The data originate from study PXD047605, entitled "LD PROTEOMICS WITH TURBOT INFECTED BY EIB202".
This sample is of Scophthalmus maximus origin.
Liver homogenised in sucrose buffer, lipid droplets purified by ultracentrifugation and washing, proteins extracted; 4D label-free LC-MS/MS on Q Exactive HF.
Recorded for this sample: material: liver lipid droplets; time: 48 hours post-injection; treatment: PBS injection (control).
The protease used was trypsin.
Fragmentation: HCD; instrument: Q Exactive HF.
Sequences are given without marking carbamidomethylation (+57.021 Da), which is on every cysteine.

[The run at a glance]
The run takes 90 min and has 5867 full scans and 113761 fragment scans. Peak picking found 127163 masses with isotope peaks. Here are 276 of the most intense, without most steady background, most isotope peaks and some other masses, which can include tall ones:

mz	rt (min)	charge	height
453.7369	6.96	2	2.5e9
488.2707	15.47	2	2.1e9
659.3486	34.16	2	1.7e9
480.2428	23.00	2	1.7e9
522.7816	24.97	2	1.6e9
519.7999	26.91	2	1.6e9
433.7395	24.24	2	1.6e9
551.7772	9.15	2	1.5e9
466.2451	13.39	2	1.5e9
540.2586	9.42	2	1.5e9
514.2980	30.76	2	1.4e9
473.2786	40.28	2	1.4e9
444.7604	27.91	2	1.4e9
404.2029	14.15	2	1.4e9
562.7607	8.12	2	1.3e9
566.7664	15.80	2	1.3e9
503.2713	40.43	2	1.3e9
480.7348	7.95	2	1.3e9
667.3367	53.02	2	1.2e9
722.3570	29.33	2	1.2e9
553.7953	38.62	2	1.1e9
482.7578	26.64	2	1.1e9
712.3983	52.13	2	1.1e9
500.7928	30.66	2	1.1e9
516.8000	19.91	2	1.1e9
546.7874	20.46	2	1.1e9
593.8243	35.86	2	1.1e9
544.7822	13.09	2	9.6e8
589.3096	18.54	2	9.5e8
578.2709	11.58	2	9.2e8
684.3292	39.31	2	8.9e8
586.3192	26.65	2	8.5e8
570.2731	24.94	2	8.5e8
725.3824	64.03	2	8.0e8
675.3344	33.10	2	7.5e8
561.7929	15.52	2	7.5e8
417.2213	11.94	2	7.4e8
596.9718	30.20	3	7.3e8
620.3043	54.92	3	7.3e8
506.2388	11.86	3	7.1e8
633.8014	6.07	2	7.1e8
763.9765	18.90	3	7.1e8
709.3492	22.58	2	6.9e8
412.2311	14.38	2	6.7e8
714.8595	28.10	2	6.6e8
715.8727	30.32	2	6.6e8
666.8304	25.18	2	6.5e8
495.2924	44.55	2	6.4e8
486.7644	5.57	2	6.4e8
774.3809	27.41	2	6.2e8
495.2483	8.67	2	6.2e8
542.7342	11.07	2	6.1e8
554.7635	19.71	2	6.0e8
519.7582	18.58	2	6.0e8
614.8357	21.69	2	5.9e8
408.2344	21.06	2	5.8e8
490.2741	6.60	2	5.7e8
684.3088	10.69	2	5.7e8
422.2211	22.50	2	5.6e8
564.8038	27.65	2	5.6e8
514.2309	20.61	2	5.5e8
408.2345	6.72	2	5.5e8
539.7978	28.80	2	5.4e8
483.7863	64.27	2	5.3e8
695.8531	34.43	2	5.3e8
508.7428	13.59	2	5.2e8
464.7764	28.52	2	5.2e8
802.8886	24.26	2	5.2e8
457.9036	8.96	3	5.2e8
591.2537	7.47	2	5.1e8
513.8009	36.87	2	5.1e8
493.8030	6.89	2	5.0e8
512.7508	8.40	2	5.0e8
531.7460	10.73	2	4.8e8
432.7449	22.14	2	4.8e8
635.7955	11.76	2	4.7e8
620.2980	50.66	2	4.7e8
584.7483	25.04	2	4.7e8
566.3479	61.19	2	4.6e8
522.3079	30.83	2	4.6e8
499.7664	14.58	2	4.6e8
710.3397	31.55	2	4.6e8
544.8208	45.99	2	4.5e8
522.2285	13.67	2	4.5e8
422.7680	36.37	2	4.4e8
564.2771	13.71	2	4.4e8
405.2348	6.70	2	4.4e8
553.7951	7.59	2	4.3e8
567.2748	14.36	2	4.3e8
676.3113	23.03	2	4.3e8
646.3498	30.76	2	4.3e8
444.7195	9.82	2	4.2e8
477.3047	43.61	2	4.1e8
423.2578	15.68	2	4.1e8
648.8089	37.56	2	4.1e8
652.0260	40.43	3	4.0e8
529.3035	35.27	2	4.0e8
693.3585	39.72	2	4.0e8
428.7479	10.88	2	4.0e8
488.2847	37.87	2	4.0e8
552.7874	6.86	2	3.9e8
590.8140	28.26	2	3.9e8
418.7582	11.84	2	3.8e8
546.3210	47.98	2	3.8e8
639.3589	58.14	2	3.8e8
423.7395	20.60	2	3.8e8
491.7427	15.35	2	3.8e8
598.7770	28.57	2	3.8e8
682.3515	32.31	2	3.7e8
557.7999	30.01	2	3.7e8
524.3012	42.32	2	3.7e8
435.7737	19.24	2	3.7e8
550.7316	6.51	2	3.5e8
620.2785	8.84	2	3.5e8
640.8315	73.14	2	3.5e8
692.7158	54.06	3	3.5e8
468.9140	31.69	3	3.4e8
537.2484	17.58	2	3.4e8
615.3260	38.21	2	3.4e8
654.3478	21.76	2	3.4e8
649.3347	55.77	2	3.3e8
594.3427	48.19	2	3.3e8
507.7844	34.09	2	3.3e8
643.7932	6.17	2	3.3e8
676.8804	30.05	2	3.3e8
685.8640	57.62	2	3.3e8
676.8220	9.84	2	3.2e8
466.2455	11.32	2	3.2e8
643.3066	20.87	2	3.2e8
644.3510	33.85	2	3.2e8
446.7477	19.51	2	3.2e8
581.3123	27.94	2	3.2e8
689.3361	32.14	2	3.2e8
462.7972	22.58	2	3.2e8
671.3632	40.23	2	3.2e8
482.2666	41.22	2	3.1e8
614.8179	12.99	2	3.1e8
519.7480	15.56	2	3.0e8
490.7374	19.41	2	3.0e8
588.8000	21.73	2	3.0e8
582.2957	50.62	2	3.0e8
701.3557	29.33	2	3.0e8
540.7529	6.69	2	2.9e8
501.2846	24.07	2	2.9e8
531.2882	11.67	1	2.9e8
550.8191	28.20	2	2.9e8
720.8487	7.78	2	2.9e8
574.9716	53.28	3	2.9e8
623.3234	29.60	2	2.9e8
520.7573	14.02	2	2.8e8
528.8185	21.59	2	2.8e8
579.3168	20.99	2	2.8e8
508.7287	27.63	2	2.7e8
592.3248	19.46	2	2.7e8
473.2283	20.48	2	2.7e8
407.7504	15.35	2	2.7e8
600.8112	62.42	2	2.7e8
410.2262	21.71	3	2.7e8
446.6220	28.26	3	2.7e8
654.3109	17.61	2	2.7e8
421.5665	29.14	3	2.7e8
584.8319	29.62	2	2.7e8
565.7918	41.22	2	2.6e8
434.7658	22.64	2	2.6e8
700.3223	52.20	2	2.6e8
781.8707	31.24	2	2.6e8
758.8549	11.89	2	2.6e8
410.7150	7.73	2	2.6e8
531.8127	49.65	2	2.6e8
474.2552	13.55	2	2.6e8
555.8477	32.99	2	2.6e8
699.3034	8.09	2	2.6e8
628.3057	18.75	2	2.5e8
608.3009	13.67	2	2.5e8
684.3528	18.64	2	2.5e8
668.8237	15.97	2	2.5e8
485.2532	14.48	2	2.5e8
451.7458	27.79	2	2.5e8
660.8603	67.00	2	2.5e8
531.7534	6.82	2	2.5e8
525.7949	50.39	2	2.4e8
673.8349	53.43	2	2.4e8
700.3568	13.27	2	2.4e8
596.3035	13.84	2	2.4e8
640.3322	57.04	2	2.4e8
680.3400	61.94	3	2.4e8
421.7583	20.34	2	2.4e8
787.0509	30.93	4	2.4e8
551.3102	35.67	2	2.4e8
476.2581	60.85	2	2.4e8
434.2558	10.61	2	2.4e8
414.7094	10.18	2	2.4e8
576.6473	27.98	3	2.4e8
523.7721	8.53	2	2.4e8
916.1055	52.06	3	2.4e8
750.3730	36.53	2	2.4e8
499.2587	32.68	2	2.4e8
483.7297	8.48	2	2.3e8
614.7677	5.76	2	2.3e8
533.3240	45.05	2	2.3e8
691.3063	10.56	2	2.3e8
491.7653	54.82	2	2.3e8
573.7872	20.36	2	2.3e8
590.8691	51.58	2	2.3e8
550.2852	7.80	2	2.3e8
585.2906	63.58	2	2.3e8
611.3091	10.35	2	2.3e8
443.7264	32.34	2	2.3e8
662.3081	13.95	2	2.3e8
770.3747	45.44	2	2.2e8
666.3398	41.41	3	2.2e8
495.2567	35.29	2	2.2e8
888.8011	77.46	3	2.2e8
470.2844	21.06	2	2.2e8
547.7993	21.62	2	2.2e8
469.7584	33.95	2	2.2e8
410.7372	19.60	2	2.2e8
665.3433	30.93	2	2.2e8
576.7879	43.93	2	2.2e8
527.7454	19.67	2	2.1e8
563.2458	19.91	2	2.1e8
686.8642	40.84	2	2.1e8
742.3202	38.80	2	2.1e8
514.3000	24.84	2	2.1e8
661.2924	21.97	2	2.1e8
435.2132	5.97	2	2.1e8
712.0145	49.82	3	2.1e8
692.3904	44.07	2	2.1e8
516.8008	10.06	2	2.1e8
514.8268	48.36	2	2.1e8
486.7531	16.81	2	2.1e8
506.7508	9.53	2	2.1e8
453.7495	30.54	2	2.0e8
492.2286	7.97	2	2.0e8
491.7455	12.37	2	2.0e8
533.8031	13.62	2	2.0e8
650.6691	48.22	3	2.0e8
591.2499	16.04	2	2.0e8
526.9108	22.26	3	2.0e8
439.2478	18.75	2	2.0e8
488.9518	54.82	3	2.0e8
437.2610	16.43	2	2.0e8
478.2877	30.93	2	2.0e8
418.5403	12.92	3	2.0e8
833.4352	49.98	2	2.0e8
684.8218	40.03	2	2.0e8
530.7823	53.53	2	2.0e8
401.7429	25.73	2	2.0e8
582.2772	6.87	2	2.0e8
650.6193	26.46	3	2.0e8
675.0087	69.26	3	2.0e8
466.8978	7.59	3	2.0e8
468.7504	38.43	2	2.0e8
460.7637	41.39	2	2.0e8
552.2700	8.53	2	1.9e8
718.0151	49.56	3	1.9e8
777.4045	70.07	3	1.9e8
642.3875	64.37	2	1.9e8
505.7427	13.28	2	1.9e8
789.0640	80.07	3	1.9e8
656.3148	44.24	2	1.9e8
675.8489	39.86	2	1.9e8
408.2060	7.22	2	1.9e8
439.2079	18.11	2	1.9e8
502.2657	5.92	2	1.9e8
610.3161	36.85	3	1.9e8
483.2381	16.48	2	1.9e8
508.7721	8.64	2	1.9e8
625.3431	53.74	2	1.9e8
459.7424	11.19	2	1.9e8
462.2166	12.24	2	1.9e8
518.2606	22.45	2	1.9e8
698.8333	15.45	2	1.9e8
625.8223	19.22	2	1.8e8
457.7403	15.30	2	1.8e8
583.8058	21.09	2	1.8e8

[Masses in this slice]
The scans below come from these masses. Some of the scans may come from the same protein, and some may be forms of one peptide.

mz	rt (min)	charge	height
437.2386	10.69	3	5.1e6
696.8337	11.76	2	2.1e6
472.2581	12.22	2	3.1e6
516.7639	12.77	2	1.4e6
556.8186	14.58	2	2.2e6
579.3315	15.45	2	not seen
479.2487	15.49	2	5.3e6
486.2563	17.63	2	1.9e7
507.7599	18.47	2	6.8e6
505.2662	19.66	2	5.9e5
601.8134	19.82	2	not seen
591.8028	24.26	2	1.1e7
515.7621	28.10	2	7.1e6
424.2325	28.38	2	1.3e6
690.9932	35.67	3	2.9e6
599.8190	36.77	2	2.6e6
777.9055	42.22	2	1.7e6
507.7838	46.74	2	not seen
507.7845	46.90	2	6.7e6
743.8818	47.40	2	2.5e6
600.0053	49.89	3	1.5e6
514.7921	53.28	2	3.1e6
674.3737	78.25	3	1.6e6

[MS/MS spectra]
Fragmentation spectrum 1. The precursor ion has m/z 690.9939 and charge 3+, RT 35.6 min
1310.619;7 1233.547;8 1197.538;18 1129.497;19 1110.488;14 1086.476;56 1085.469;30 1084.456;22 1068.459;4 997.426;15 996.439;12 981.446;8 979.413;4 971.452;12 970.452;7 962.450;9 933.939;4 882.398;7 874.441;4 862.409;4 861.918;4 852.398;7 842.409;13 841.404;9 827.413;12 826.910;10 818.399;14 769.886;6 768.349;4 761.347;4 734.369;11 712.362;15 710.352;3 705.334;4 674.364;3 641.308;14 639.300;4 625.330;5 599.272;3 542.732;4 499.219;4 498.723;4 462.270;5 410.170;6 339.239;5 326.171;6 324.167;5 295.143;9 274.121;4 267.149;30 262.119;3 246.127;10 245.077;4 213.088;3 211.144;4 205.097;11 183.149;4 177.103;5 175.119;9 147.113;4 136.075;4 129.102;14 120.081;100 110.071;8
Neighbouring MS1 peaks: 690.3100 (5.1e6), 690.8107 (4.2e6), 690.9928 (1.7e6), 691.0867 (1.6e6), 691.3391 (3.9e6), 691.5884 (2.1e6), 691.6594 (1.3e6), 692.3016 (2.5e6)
Leading candidate: FGGSSPDIILSGDDEDYKR
Certainty: 99%
Labelled peaks: y(1)+ (175.119) | y(5)+ (710.352) | y(8)+ (997.426) | y(8)++ (499.219) | y(9)+ (1084.456) | y(9)++ (542.732) | y(10)+ (1197.538) | y(10)++ (599.272) | y(11)+ (1310.619) | y(12)++ (712.362) | y(14)++ (818.399) | y(15)++ (861.918) | y(17)++ (933.939) | y(18)++ (962.450) | b(2)+ (205.097) | b(3)+ (262.119) | b(8)+ (761.347) | b(9)+ (874.441) | y(8)-H2O+ (979.413) | a(2)+ (177.103) | internal PDI (326.171) | imm. F (120.081) | imm. Y (136.075) | y(9)+ M+1 (1085.469)
Probably mixed in: SVHLSDENNLNAPIKPFEDPEHMK [z=4] - y(1)+ (147.113) | b(3)+ (324.167) | y(5)+ (641.308) | b(7)+ (768.349) | b(8)+ (882.398) | b(9)+ (996.439) | y(9)+ (1129.497)

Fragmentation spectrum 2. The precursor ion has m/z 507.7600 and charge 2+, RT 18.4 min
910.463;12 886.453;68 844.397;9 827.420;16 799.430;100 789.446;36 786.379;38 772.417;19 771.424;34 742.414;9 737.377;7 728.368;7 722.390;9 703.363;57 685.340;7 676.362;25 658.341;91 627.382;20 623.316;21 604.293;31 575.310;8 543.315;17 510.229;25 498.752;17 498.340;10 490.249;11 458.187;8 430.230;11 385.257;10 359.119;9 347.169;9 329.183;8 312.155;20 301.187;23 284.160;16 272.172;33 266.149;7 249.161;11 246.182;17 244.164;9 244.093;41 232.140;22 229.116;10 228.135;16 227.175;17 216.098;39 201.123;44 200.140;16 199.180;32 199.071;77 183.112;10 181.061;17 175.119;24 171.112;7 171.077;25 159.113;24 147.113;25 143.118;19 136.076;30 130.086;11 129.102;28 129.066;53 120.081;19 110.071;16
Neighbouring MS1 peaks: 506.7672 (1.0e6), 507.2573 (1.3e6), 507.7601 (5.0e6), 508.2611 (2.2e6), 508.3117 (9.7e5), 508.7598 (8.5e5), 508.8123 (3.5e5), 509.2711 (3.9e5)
Leading candidate: GADIDIEGPK
Certainty: 99%
Labelled peaks: y(1)+ (147.113) | y(2)+ (244.164) | y(3)+ (301.187) | y(4)+ (430.230) | y(5)+ (543.315) | y(6)+ (658.341) | y(7)+ (771.424) | y(8)+ (886.453) | b(2)+ (129.066) | b(3)+ (244.093) | y(1)-H2O+ (129.102) | y(1)-NH3+ (130.086) | y(3)-NH3+ (284.160) | a(3)+ (216.098) | p-H2O++ (498.752)

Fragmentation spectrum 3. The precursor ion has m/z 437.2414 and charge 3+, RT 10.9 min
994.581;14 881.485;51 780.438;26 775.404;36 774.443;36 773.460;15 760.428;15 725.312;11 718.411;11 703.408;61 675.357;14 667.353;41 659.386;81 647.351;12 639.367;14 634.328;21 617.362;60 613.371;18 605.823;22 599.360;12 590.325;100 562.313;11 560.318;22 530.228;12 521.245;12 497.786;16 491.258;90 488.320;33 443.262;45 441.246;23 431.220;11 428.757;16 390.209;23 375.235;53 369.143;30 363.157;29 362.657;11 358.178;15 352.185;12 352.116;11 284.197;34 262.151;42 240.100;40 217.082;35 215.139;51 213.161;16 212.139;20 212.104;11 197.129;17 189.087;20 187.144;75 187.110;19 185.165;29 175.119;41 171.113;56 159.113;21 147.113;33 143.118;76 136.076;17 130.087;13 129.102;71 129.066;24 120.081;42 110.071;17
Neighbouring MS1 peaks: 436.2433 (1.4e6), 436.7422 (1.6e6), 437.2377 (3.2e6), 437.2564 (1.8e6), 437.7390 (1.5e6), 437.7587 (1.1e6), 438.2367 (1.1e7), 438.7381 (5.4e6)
Leading candidate: VSEITISHPQAK
Certainty: 99%
Labelled peaks: y(1)+ (147.113) | y(4)+ (443.262) | y(6)+ (667.353) | y(7)+ (780.438) | y(8)+ (881.485) | y(8)++ (441.246) | y(9)+ (994.581) | y(9)++ (497.786) | y(10)++ (562.313) | y(11)++ (605.823) | b(2)+ (187.110) | y(1)-H2O+ (129.102) | y(1)-NH3+ (130.087) | a(2)+ (159.113) | imm. H (110.071)

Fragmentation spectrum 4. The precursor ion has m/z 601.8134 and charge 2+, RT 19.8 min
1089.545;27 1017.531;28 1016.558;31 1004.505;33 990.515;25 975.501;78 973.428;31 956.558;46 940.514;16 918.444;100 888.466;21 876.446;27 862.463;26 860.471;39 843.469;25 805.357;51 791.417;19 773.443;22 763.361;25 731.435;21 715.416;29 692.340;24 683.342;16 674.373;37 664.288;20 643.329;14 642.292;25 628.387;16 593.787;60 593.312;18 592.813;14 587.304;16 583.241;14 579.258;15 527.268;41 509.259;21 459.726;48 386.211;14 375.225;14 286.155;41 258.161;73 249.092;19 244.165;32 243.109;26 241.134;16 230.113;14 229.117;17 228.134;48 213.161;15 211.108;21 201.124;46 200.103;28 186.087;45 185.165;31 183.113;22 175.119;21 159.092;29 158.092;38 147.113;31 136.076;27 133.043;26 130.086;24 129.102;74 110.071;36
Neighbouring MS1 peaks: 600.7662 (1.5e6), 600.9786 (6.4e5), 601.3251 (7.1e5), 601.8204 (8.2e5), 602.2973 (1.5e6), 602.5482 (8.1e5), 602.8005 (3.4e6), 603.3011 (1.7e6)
Leading candidate: LNSDVELSTPK
Certainty: 90%
Labelled peaks: y(1)+ (147.113) | y(2)+ (244.165) | y(6)+ (674.373) | y(7)+ (773.443) | y(8)+ (888.466) | y(9)+ (975.501) | y(10)+ (1089.545) | b(2)+ (228.134) | y(1)-H2O+ (129.102) | y(1)-NH3+ (130.086) | b(2)-NH3+ (211.108) | p-H2O++ (592.813) | p-H2O++ M+1 (593.312)
Probably mixed in: NAGVEGSLVVEK [z=2] - b(2)+ (186.087) | b(3)+ (243.109) | y(3)+ (375.225) | y(7)+ (731.435) | y(8)+ (860.471) | y(10)+ (1016.558)

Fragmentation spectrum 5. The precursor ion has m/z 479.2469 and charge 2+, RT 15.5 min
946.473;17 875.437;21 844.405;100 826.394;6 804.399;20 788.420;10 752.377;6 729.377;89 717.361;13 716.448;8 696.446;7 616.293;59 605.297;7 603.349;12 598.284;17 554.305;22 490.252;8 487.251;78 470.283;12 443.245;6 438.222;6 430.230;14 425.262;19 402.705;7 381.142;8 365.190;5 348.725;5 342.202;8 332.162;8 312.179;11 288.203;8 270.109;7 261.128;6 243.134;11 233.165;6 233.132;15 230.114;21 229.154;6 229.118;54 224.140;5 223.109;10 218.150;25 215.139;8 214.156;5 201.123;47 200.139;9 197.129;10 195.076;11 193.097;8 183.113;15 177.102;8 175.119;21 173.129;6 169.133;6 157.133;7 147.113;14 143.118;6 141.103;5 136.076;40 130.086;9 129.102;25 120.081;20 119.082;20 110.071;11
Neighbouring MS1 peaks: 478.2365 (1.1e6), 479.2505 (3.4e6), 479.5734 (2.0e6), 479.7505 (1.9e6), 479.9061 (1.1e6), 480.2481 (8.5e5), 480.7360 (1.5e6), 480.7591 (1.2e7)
Leading candidate: IDIEGPDAK
Certainty: 99%
Labelled peaks: y(1)+ (147.113) | y(2)+ (218.150) | y(4)+ (430.230) | y(5)+ (487.251) | y(6)+ (616.293) | y(7)+ (729.377) | y(7)++ (365.190) | y(8)+ (844.405) | b(2)+ (229.118) | b(3)+ (342.202) | y(1)-H2O+ (129.102) | y(1)-NH3+ (130.086) | y(2)-H2O+ (200.139) | y(6)-H2O+ (598.284) | y(8)-H2O+ (826.394) | a(2)+ (201.123) | internal IE-CO (215.139) | internal IE (243.134) | internal GPD (270.109)
Probably mixed in: TQM(+15.99)LAASYELHR [z=3] - y(1)+ (175.119) | b(2)+ (230.114) | y(2)+ (312.179) | y(3)+ (425.262) | y(4)+ (554.305) | y(6)+ (804.399) | y(7)+ (875.437) | y(8)+ (946.473)

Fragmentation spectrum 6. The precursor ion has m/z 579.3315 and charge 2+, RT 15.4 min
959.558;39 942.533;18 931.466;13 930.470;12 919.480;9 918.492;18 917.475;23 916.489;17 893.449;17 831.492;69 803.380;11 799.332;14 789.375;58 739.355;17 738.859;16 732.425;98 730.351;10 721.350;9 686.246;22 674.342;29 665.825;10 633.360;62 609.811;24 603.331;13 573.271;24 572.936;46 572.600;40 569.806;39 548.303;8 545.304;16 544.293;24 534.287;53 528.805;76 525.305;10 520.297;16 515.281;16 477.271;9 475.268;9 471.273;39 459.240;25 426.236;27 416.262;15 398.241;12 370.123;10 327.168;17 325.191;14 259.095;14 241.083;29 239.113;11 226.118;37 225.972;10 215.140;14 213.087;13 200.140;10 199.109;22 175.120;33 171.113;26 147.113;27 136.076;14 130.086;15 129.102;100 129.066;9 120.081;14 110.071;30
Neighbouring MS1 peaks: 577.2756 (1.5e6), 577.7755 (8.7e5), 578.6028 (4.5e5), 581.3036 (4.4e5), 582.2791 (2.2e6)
Leading candidate: TPQVVVGSSGVK
Certainty: 99%
Labelled peaks: y(1)+ (147.113) | y(5)+ (477.271) | y(6)+ (534.287) | y(7)+ (633.360) | y(8)+ (732.425) | y(9)+ (831.492) | y(10)+ (959.558) | y(11)++ (528.805) | b(2)+ (199.109) | b(3)+ (327.168) | b(4)+ (426.236) | b(5)+ (525.305) | y(1)-H2O+ (129.102) | y(1)-NH3+ (130.086) | y(10)-NH3+ (942.533) | y(10)-H2O++ (471.273) | y(11)-NH3++ (520.297) | a(2)+ (171.113) | a(4)+ (398.241) | internal PQV (325.191)

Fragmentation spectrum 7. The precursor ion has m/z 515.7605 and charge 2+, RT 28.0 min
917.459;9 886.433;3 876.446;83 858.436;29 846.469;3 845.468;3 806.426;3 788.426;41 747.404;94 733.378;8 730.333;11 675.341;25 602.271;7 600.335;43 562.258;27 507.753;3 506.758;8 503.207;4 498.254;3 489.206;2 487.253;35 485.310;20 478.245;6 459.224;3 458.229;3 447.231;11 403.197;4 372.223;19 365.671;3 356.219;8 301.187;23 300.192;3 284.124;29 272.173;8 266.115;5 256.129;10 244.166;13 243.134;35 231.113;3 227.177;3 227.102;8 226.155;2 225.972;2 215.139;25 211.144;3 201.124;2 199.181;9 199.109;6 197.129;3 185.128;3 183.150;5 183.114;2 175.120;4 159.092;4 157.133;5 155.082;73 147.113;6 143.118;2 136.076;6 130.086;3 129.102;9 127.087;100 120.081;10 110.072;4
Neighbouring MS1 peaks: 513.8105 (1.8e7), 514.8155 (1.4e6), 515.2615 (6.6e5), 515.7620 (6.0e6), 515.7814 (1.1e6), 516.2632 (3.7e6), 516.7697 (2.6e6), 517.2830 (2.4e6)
Leading candidate: GPEFDIAGPK
Certainty: 90%
Labelled peaks: y(1)+ (147.113) | y(2)+ (244.166) | y(3)+ (301.187) | y(4)+ (372.223) | y(5)+ (485.310) | y(6)+ (600.335) | y(7)+ (747.404) | y(8)+ (876.446) | y(9)++ (487.253) | b(2)+ (155.082) | b(3)+ (284.124) | y(1)-H2O+ (129.102) | y(1)-NH3+ (130.086) | y(2)-H2O+ (226.155) | y(8)-H2O+ (858.436) | y(9)-H2O++ (478.245) | b(3)-H2O+ (266.115) | a(2)+ (127.087) | a(3)+ (256.129) | p-H2O++ (506.758) | internal IA-CO (157.133) | internal IA (185.128) | internal PE-CO (199.109) | internal PE (227.102) | imm. F (120.081)

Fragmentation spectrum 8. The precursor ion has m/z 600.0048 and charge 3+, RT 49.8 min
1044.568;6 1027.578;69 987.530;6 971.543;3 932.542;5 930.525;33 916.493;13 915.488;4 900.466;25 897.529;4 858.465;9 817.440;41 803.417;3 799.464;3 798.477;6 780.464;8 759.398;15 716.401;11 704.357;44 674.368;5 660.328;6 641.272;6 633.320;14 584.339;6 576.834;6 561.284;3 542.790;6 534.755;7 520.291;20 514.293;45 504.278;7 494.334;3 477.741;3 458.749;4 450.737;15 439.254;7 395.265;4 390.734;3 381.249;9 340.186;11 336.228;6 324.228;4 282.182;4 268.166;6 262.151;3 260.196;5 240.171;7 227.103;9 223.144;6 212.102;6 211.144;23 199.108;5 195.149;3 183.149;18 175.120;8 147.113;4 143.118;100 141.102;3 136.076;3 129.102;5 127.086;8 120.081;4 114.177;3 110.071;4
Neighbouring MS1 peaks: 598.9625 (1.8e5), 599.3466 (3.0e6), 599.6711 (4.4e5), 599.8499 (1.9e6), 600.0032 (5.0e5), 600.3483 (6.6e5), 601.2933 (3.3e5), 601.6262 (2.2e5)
Leading candidate: LKGDAVLTVPEIEGDLK with an M+1 precursor
Certainty: 99%
Labelled peaks: y(1)+ (147.113) | y(2)+ (260.196) | y(5)+ (561.284) | y(6)+ (674.368) | y(7)+ (803.417) | y(8)+ (900.466) | y(8)++ (450.737) | b(6)+ (584.339) | b(8)+ (798.477) | b(9)+ (897.529) | y(1)-H2O+ (129.102) | b(3)-NH3+ (282.182) | b(3)-H2O++ (141.102) | b(4)-NH3++ (199.108) | b(8)-H2O+ (780.464) | b(8)-H2O++ (390.734) | b(16)-NH3++ (817.440)

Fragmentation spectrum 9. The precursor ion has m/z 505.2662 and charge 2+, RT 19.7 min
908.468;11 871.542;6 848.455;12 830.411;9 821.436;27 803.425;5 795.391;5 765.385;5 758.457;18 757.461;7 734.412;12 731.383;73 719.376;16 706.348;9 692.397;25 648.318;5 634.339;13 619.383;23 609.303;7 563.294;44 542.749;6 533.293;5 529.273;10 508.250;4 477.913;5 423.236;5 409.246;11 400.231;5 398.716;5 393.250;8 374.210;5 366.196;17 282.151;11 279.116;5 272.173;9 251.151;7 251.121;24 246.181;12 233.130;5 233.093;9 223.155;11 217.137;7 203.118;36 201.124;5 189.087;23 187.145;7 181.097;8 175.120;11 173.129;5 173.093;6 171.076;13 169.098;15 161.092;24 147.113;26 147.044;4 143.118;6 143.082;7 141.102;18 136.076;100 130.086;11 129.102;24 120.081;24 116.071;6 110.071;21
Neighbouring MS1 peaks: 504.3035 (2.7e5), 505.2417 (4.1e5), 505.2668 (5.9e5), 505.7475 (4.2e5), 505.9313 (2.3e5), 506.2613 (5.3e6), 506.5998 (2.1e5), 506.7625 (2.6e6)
Leading candidate: TSEGEIFVK
Certainty: 95%
Labelled peaks: y(1)+ (147.113) | y(2)+ (246.181) | y(3)+ (393.250) | y(6)+ (692.397) | y(7)+ (821.436) | y(8)+ (908.468) | b(2)+ (189.087) | y(1)-H2O+ (129.102) | y(1)-NH3+ (130.086) | y(7)-H2O+ (803.425) | b(2)-H2O+ (171.076) | a(2)+ (161.092) | imm. F (120.081)
Probably mixed in: YNDPIYVK [z=2] - y(3)+ (409.246) | y(5)+ (619.383) | y(6)+ (734.412) | y(7)+ (848.455)

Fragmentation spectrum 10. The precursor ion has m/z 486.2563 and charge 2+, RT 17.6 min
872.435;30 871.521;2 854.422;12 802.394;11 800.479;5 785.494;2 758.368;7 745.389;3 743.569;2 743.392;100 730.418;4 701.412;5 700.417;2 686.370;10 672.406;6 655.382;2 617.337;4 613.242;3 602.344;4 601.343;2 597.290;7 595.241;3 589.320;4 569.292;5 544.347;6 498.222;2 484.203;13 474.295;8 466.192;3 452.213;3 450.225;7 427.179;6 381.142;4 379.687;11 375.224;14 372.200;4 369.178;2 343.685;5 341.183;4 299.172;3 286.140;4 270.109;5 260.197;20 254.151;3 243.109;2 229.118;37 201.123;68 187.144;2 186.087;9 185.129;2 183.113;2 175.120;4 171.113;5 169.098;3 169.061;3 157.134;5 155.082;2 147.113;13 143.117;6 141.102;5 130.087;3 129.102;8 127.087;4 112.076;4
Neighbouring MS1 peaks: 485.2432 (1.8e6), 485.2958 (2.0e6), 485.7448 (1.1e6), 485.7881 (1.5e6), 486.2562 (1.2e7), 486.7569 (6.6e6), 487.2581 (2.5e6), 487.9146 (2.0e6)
Leading candidate: VEGPDVDIK
Certainty: 99%
Labelled peaks: y(1)+ (147.113) | y(2)+ (260.197) | y(3)+ (375.224) | y(4)+ (474.295) | y(5)+ (589.320) | y(6)+ (686.370) | y(7)+ (743.392) | y(7)++ (372.200) | y(8)+ (872.435) | b(2)+ (229.118) | b(3)+ (286.140) | b(5)+ (498.222) | b(6)+ (597.290) | y(1)-H2O+ (129.102) | y(1)-NH3+ (130.087) | y(8)-H2O+ (854.422) | a(2)+ (201.123) | a(6)+ (569.292) | internal GP-CO (127.087) | internal GP (155.082) | internal GPD (270.109) | internal GPDV (369.178) | internal PDVD (427.179)

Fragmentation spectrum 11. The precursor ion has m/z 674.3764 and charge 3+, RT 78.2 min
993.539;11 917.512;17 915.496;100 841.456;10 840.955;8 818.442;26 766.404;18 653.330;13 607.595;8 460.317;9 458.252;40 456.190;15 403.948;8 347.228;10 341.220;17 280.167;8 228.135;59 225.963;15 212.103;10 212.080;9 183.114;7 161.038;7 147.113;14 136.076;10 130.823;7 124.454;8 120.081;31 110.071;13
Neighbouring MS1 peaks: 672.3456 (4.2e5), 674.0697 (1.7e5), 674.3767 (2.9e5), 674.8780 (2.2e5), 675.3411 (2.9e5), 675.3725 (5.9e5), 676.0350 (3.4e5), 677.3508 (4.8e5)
Leading candidate: INLPSLSGPNLPGWDISLK
Certainty: 90%
Labelled peaks: y(1)+ (147.113) | y(3)+ (347.228) | y(4)+ (460.317) | y(7)+ (818.442) | y(8)+ (915.496) | y(8)++ (458.252) | y(16)++ (840.955) | b(2)+ (228.135) | b(3)+ (341.220) | b(10)+ (993.539) | internal PN (212.103) | internal PGWD (456.190) | y(16)++ M+1 (841.456)

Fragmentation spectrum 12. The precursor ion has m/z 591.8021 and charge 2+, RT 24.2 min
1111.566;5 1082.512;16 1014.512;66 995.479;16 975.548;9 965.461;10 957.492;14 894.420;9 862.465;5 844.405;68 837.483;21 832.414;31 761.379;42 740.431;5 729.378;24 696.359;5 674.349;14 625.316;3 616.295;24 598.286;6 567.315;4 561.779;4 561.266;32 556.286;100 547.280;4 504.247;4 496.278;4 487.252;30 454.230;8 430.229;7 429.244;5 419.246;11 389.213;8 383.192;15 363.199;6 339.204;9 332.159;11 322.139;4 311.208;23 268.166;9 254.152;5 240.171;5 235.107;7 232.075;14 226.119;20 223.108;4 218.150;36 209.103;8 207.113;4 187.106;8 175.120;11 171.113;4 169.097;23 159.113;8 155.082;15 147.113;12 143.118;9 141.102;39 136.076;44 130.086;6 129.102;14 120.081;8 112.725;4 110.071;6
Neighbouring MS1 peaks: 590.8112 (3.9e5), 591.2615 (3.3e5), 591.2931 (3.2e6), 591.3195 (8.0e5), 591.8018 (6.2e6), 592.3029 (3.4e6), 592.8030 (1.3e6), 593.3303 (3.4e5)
Against scan 5, this peptide measures about 225.11 Da heavier. Recurring here: that scan's y(1)+, y(2)+, y(4)+, y(5)+, y(6)+, y(7)+ and y(8)+. Moved by the same mass: that scan's b(2)+ to 454.230 (b(5)+ here), b(3)+ to 567.315 (b(6)+ here).
Leading candidate: APGIDIEGPDAK
Certainty: 99%
Labelled peaks: y(1)+ (147.113) | y(2)+ (218.150) | y(4)+ (430.229) | y(5)+ (487.252) | y(6)+ (616.295) | y(7)+ (729.378) | y(8)+ (844.405) | y(9)+ (957.492) | y(10)+ (1014.512) | y(11)+ (1111.566) | y(11)++ (556.286) | b(2)+ (169.097) | b(3)+ (226.119) | b(4)+ (339.204) | b(5)+ (454.230) | b(6)+ (567.315) | b(7)+ (696.359) | b(10)+ (965.461) | y(1)-H2O+ (129.102) | y(1)-NH3+ (130.086) | y(6)-H2O+ (598.286) | y(11)-H2O++ (547.280) | b(9)-H2O+ (832.414) | a(2)+ (141.102) | a(4)+ (311.208) | internal GI-CO (143.118) | internal PG (155.082) | internal GI (171.113) | internal PGI (268.166) | internal PGID (383.192) | internal PGIDI (496.278) | internal PGIDIE (625.316)

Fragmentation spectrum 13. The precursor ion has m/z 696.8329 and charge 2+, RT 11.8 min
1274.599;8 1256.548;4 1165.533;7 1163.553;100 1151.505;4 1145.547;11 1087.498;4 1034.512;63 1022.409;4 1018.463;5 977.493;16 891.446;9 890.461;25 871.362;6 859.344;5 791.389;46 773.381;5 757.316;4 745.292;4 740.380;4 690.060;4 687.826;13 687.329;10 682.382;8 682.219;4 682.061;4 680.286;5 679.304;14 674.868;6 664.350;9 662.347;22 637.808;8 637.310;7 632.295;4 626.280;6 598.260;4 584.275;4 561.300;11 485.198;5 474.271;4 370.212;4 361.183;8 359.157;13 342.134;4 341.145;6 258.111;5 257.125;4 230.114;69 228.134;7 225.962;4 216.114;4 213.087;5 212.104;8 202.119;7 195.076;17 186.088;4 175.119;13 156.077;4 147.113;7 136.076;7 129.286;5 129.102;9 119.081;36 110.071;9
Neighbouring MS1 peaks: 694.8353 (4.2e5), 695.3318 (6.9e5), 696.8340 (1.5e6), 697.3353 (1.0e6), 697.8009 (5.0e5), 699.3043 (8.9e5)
Leading candidate: TQEGSVETSLGER
Certainty: 99%
Labelled peaks: y(1)+ (175.119) | y(3)+ (361.183) | y(4)+ (474.271) | y(5)+ (561.300) | y(6)+ (662.347) | y(7)+ (791.389) | y(8)+ (890.461) | y(9)+ (977.493) | y(10)+ (1034.512) | y(11)+ (1163.553) | b(2)+ (230.114) | b(3)+ (359.157) | y(7)-H2O+ (773.381) | y(11)-H2O+ (1145.547) | y(12)-NH3+ (1274.599) | y(12)-H2O++ (637.310) | b(2)-H2O+ (212.104) | b(2)-NH3+ (213.087) | b(3)-H2O+ (341.145) | b(3)-NH3+ (342.134) | b(5)-H2O+ (485.198) | a(2)+ (202.119) | p-H2O++ (687.826) | internal QE (258.111) | y(12)-H2O++ M+1 (637.808)

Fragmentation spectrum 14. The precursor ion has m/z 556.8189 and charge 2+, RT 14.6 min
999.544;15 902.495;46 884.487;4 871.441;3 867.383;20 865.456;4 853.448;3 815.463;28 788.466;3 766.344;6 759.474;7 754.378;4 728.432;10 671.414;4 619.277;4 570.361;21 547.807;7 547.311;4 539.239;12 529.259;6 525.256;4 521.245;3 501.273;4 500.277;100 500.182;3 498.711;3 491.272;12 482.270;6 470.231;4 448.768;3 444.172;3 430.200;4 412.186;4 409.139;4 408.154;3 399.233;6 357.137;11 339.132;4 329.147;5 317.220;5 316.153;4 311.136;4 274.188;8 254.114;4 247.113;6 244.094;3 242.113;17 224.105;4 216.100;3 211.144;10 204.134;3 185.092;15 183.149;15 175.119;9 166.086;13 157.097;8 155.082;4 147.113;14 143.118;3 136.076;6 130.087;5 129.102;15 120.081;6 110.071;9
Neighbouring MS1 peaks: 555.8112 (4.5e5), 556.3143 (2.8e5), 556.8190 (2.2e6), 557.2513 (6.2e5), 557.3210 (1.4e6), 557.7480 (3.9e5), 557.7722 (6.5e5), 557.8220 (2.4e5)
Leading candidate: IPSSGTPGVAVK
Certainty: 99%
Labelled peaks: y(1)+ (147.113) | y(3)+ (317.220) | y(6)+ (570.361) | y(7)+ (671.414) | y(8)+ (728.432) | y(9)+ (815.463) | y(10)+ (902.495) | y(11)+ (999.544) | y(11)++ (500.277) | b(2)+ (211.144) | y(1)-H2O+ (129.102) | y(1)-NH3+ (130.087) | y(9)-H2O++ (399.233) | y(10)-H2O+ (884.487) | y(11)-H2O++ (491.272) | a(2)+ (183.149) | internal PG (155.082) | internal GV (157.097) | internal PS (185.092) | internal PSSG (329.147)

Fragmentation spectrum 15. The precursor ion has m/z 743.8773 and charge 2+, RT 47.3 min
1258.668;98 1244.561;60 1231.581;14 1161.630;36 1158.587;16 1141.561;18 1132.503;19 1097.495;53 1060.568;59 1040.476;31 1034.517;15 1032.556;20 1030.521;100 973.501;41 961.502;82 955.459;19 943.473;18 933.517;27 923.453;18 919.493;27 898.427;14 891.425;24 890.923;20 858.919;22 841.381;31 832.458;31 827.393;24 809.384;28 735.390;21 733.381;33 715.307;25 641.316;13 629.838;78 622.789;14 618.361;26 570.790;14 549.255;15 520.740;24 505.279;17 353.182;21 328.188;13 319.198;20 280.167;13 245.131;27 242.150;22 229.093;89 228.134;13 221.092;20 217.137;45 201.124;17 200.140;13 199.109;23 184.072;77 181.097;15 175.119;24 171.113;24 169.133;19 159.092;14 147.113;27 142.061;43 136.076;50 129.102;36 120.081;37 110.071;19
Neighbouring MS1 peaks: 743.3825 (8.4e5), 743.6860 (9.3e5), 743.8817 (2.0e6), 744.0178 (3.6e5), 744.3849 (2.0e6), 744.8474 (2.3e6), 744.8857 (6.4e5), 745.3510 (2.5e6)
Leading candidate: VDIQGPEFDIAGPK with an M+1 precursor
Certainty: 55%
Could also be: VDIQ(+0.98)GPEFDIAGPK (5%)
The 1 Da shift has two readings: isotope or deamidation.
Labelled peaks for the first candidate: y(1)+ (147.113) | y(9)+ (973.501) | y(10)+ (1030.521) | y(11)+ (1158.587) | b(3)+ (328.188) | y(1)-H2O+ (129.102) | y(11)-NH3+ (1141.561) | y(11)-H2O++ (570.790) | imm. F (120.081)

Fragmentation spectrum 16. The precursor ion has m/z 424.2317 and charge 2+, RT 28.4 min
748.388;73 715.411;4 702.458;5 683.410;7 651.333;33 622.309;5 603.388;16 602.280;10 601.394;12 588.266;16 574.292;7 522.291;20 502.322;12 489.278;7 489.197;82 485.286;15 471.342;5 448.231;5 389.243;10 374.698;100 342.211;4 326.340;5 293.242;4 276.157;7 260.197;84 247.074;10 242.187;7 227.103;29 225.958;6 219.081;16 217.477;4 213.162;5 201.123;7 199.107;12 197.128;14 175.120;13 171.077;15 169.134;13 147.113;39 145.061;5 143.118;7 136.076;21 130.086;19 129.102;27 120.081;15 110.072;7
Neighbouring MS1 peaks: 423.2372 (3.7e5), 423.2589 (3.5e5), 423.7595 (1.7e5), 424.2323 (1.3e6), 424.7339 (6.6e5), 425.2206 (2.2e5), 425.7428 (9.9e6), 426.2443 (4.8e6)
Leading candidate: VPEFDIK
Certainty: 85%
Labelled peaks: y(1)+ (147.113) | y(2)+ (260.197) | y(4)+ (522.291) | y(5)+ (651.333) | y(6)+ (748.388) | y(6)++ (374.698) | b(2)+ (197.128) | b(5)+ (588.266) | y(1)-H2O+ (129.102) | y(1)-NH3+ (130.086) | y(2)-H2O+ (242.187) | a(2)+ (169.134) | internal PE-CO (199.107) | internal PE (227.103) | internal PEFD (489.197) | internal PEFDI (602.280) | imm. F (120.081)

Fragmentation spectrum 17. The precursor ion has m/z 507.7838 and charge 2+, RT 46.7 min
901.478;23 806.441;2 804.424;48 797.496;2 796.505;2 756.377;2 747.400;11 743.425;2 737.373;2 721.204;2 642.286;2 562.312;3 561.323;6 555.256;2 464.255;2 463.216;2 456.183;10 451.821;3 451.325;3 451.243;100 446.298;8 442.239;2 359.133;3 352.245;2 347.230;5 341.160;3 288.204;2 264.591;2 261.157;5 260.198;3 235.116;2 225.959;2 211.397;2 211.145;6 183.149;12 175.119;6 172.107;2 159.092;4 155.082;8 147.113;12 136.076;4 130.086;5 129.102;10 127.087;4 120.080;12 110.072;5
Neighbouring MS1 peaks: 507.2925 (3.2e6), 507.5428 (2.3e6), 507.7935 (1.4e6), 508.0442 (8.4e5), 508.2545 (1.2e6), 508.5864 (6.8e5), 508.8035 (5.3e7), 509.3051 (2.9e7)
Leading candidate: LPGWDVSLK
Certainty: 99%
Labelled peaks: y(1)+ (147.113) | y(2)+ (260.198) | y(3)+ (347.230) | y(4)+ (446.298) | y(5)+ (561.323) | y(6)+ (747.400) | y(7)+ (804.424) | y(8)+ (901.478) | y(8)++ (451.243) | b(2)+ (211.145) | y(1)-H2O+ (129.102) | y(1)-NH3+ (130.086) | y(8)-H2O++ (442.239) | a(2)+ (183.149) | internal PG-CO (127.087) | internal PG (155.082) | internal PGW (341.160) | internal GWD (359.133) | internal PGWDV (555.256) | internal PGWDVS (642.286) | imm. W (159.092)

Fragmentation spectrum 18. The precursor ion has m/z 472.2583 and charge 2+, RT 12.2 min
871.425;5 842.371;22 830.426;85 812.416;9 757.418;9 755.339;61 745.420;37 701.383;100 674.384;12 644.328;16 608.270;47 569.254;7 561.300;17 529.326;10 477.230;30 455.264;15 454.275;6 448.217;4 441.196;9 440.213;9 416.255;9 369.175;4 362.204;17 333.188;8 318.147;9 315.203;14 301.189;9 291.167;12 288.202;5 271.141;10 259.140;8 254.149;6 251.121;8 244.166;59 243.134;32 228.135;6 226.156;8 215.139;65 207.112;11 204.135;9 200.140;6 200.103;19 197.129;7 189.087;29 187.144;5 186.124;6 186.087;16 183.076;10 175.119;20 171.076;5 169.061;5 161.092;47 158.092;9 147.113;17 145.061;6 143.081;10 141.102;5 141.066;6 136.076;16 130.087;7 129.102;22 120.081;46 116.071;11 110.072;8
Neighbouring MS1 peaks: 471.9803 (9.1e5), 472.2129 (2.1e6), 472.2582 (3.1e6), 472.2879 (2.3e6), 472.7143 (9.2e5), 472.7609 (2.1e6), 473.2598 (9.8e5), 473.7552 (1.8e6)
Leading candidate: IEGDLTAPK
Certainty: 99%
Labelled peaks: y(1)+ (147.113) | y(2)+ (244.166) | y(3)+ (315.203) | y(4)+ (416.255) | y(7)+ (701.383) | y(8)+ (830.426) | b(2)+ (243.134) | y(1)-H2O+ (129.102) | y(1)-NH3+ (130.087) | y(2)-H2O+ (226.156) | y(8)-H2O+ (812.416) | a(2)+ (215.139)

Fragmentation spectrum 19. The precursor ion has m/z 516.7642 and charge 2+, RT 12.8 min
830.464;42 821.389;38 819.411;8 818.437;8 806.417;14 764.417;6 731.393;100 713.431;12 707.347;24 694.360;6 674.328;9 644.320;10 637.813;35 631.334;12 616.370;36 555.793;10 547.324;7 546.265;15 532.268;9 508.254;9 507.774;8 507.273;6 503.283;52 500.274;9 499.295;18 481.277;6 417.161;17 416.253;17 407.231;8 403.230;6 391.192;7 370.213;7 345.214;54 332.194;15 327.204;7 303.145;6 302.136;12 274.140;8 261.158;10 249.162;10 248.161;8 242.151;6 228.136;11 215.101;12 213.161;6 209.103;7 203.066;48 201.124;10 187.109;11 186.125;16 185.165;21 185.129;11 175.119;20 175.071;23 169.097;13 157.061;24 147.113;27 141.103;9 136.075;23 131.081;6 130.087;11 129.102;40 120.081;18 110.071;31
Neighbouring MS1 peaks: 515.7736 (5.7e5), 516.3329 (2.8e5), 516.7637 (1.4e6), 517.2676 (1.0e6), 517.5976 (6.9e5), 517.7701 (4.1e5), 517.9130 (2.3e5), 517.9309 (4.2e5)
Leading candidate: SDVDISAPTK
Certainty: 99%
Labelled peaks: y(1)+ (147.113) | y(2)+ (248.161) | y(3)+ (345.214) | y(4)+ (416.253) | y(5)+ (503.283) | y(6)+ (616.370) | y(7)+ (731.393) | y(8)+ (830.464) | b(2)+ (203.066) | b(3)+ (302.136) | b(4)+ (417.161) | y(1)-H2O+ (129.102) | y(1)-NH3+ (130.087) | y(3)-H2O+ (327.204) | a(2)+ (175.071) | a(3)+ (274.140) | p-NH3++ (508.254) | internal AP-CO (141.103) | internal AP (169.097) | internal DV-CO (187.109) | internal IS (201.124) | internal DV (215.101)

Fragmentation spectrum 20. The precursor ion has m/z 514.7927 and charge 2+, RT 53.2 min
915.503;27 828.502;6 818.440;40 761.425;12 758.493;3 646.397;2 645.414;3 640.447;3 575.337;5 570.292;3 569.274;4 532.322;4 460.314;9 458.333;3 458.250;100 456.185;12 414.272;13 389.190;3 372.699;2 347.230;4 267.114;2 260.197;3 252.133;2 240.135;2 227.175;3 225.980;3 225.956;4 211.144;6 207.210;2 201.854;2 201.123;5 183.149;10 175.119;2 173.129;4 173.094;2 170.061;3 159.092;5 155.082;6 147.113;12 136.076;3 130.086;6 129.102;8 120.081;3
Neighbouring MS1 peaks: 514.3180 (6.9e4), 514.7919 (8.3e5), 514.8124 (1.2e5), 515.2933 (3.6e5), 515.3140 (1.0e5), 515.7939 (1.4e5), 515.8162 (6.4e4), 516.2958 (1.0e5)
Relative to scan 11, this peptide measures about 992.54 Da lighter. Recurring here: that scan's y(1)+, y(3)+, y(4)+, y(7)+, y(8)+ and y(8)++.
Leading candidate: LPGWDISLK
Certainty: 99%
Labelled peaks: y(1)+ (147.113) | y(2)+ (260.197) | y(3)+ (347.230) | y(4)+ (460.314) | y(5)+ (575.337) | y(6)+ (761.425) | y(7)+ (818.440) | y(8)+ (915.503) | y(8)++ (458.250) | b(2)+ (211.144) | b(5)+ (569.274) | y(1)-H2O+ (129.102) | y(1)-NH3+ (130.086) | y(6)-NH3++ (372.699) | a(2)+ (183.149) | internal PG (155.082) | internal IS-CO (173.129) | internal IS (201.123) | internal PGWD (456.185) | imm. W (159.092)

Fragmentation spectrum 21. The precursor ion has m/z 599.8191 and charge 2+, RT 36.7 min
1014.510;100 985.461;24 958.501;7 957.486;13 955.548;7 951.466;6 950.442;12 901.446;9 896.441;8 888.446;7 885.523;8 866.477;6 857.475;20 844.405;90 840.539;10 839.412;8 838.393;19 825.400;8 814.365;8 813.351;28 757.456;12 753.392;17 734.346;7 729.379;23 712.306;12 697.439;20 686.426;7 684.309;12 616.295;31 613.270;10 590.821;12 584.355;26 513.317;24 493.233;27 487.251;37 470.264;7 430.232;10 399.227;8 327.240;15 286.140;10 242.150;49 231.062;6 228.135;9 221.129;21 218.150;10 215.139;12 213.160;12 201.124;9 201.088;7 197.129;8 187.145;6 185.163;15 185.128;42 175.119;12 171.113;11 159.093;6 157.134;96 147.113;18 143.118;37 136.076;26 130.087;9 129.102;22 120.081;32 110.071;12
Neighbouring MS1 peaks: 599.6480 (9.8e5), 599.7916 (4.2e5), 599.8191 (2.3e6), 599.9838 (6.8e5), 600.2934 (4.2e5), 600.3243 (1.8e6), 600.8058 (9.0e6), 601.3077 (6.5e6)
Compared with scan 5, the neutral mass is about 241.14 Da heavier. Recurring here: scan 5's y(1)+, y(2)+, y(4)+, y(5)+, y(6)+, y(7)+ and y(8)+. Shifted by that mass: scan 5's b(2)+ to 470.264 (b(5)+ here).
Leading candidate: ALGIDIEGPDAK
Certainty: 99%
Labelled peaks: y(1)+ (147.113) | y(2)+ (218.150) | y(4)+ (430.232) | y(5)+ (487.251) | y(6)+ (616.295) | y(7)+ (729.379) | y(8)+ (844.405) | y(9)+ (957.486) | y(10)+ (1014.510) | b(2)+ (185.128) | b(3)+ (242.150) | b(5)+ (470.264) | y(1)-H2O+ (129.102) | y(1)-NH3+ (130.087) | y(2)-NH3+ (201.124) | a(2)+ (157.134) | p-H2O++ (590.821) | internal LG-CO (143.118) | internal LG (171.113) | internal GID (286.140) | internal LGID (399.227)

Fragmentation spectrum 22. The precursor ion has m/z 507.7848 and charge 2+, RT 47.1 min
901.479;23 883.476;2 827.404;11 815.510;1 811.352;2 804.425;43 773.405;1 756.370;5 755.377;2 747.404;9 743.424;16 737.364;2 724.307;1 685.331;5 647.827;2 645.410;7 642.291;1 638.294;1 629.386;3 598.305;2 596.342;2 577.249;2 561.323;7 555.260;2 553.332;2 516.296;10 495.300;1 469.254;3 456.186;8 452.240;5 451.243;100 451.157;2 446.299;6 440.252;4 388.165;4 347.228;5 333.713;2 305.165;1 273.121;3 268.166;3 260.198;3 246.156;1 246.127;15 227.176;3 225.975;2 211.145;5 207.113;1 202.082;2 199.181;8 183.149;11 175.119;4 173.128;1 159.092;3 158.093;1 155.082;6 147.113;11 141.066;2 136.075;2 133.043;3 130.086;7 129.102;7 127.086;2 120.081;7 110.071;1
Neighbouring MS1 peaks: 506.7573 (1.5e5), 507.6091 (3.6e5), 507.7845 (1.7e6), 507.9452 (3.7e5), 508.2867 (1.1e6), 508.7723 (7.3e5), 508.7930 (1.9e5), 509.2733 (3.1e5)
Same precursor as scan 17 and at about the same time. Recurring here: scan 17's y(2)+, y(3)+, y(4)+, y(5)+, y(6)+, y(7)+, y(8)+ and y(8)++.
Leading candidate: LPGWDVSLK
Certainty: 99%
Labelled peaks: y(1)+ (147.113) | y(2)+ (260.198) | y(3)+ (347.228) | y(4)+ (446.299) | y(5)+ (561.323) | y(6)+ (747.404) | y(7)+ (804.425) | y(8)+ (901.479) | y(8)++ (451.243) | b(2)+ (211.145) | b(3)+ (268.166) | b(7)+ (755.377) | y(1)-H2O+ (129.102) | y(1)-NH3+ (130.086) | y(8)-H2O+ (883.476) | b(7)-H2O+ (737.364) | a(2)+ (183.149) | internal PG-CO (127.086) | internal PG (155.082) | internal PGWD (456.186) | internal PGWDV (555.260) | internal PGWDVS (642.291) | imm. W (159.092)

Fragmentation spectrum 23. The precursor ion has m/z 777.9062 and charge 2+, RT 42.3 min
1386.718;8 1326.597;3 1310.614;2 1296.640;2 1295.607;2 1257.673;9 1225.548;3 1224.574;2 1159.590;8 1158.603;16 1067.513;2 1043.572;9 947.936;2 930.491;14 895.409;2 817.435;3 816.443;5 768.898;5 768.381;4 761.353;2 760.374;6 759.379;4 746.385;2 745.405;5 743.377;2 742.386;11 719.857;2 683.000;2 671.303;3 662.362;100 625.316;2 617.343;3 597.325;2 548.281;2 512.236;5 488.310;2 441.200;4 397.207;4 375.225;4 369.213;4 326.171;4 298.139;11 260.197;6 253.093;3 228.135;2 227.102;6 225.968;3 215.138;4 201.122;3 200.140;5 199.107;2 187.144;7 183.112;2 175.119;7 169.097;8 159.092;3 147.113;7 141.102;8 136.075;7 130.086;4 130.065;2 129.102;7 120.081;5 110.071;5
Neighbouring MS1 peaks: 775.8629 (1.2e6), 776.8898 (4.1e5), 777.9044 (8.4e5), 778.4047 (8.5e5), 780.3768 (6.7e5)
Leading candidate: APEVDINAQEIDIK
Certainty: 99%
Labelled peaks: y(1)+ (147.113) | y(2)+ (260.197) | y(3)+ (375.225) | y(4)+ (488.310) | y(5)+ (617.343) | y(6)+ (745.405) | y(7)+ (816.443) | y(8)+ (930.491) | y(9)+ (1043.572) | y(10)+ (1158.603) | y(11)+ (1257.673) | y(12)+ (1386.718) | y(13)++ (742.386) | b(2)+ (169.097) | b(3)+ (298.139) | b(4)+ (397.207) | b(5)+ (512.236) | b(6)+ (625.316) | b(10)+ (1067.513) | b(12)+ (1295.607) | y(1)-H2O+ (129.102) | y(1)-NH3+ (130.086) | a(2)+ (141.102) | a(4)+ (369.213) | a(6)+ (597.325) | p-H2O++ (768.898) | internal PEV (326.171) | internal PEVD (441.200)

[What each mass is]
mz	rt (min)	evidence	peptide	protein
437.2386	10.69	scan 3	VSEITISHPQAK	Putative neuroblast differentiation-associated protein AHNAK (A0A2U9C6B7)
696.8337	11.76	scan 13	TQEGSVETSLGER	Putative neuroblast differentiation-associated protein AHNAK (A0A2U9C6B7)
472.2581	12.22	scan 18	IEGDLTAPK	a variant or close relative of Putative neuroblast differentiation-associated protein AHNAK (A0A2U9C6B7)
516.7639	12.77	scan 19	SDVDISAPTK	Putative neuroblast differentiation-associated protein AHNAK (A0A2U9C6B7)
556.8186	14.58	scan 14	IPSSGTPGVAVK	Putative neuroblast differentiation-associated protein AHNAK (A0A2U9C6B7)
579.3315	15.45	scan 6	TPQVVVGSSGVK	Putative neuroblast differentiation-associated protein AHNAK (A0A2U9C6B7)
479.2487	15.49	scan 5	IDIEGPDAK	Putative neuroblast differentiation-associated protein AHNAK (A0A2U9C6B7)
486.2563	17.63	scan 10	VEGPDVDIK	Putative neuroblast differentiation-associated protein AHNAK (A0A2U9C6B7)
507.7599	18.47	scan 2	GADIDIEGPK	a variant or close relative of Putative neuroblast differentiation-associated protein AHNAK (A0A2U9C6B7)
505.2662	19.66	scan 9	TSEGEIFVK	Putative neuroblast differentiation-associated protein AHNAK (A0A2U9C6B7)
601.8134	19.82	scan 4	LNSDVELSTPK	Putative neuroblast differentiation-associated protein AHNAK (A0A2U9C6B7)
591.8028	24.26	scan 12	APGIDIEGPDAK	Putative neuroblast differentiation-associated protein AHNAK (A0A2U9C6B7)
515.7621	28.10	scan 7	GPEFDIAGPK	Putative neuroblast differentiation-associated protein AHNAK (A0A2U9C6B7)
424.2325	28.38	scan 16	VPEFDIK	a variant or close relative of Putative neuroblast differentiation-associated protein AHNAK (A0A2U9C6B7)
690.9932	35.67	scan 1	FGGSSPDIILSGDDEDYKR	Putative neuroblast differentiation-associated protein AHNAK (A0A2U9C6B7)
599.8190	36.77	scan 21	ALGIDIEGPDAK	a variant or close relative of Putative neuroblast differentiation-associated protein AHNAK (A0A2U9C6B7)
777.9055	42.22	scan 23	APEVDINAQEIDIK	Putative neuroblast differentiation-associated protein AHNAK (A0A2U9C6B7)
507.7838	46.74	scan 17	LPGWDVSLK	a variant or close relative of Putative neuroblast differentiation-associated protein AHNAK (A0A2U9C6B7)
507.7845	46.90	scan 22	LPGWDVSLK	a variant or close relative of Putative neuroblast differentiation-associated protein AHNAK (A0A2U9C6B7)
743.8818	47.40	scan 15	VDIQGPEFDIAGPK with an M+1 precursor (uncertain)	Putative neuroblast differentiation-associated protein AHNAK (A0A2U9C6B7), if the peptide is right
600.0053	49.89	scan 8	LKGDAVLTVPEIEGDLK with an M+1 precursor	a variant or close relative of Putative neuroblast differentiation-associated protein AHNAK (A0A2U9C6B7)
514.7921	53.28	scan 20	LPGWDISLK	a variant or close relative of Putative neuroblast differentiation-associated protein AHNAK (A0A2U9C6B7)
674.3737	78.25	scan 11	INLPSLSGPNLPGWDISLK	a variant or close relative of Putative neuroblast differentiation-associated protein AHNAK (A0A2U9C6B7)

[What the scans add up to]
- Scans 1, 2, 3, 4, 5, 6, 7, 8, 9, 10, 11, 12, 13, 14, 16, 17, 18, 19, 20, 21, 22 and 23: 21 peptides of Putative neuroblast differentiation-associated protein AHNAK (SMAX5B_002464, A0A2U9C6B7) or of its close relatives. Scan 15 may belong here too.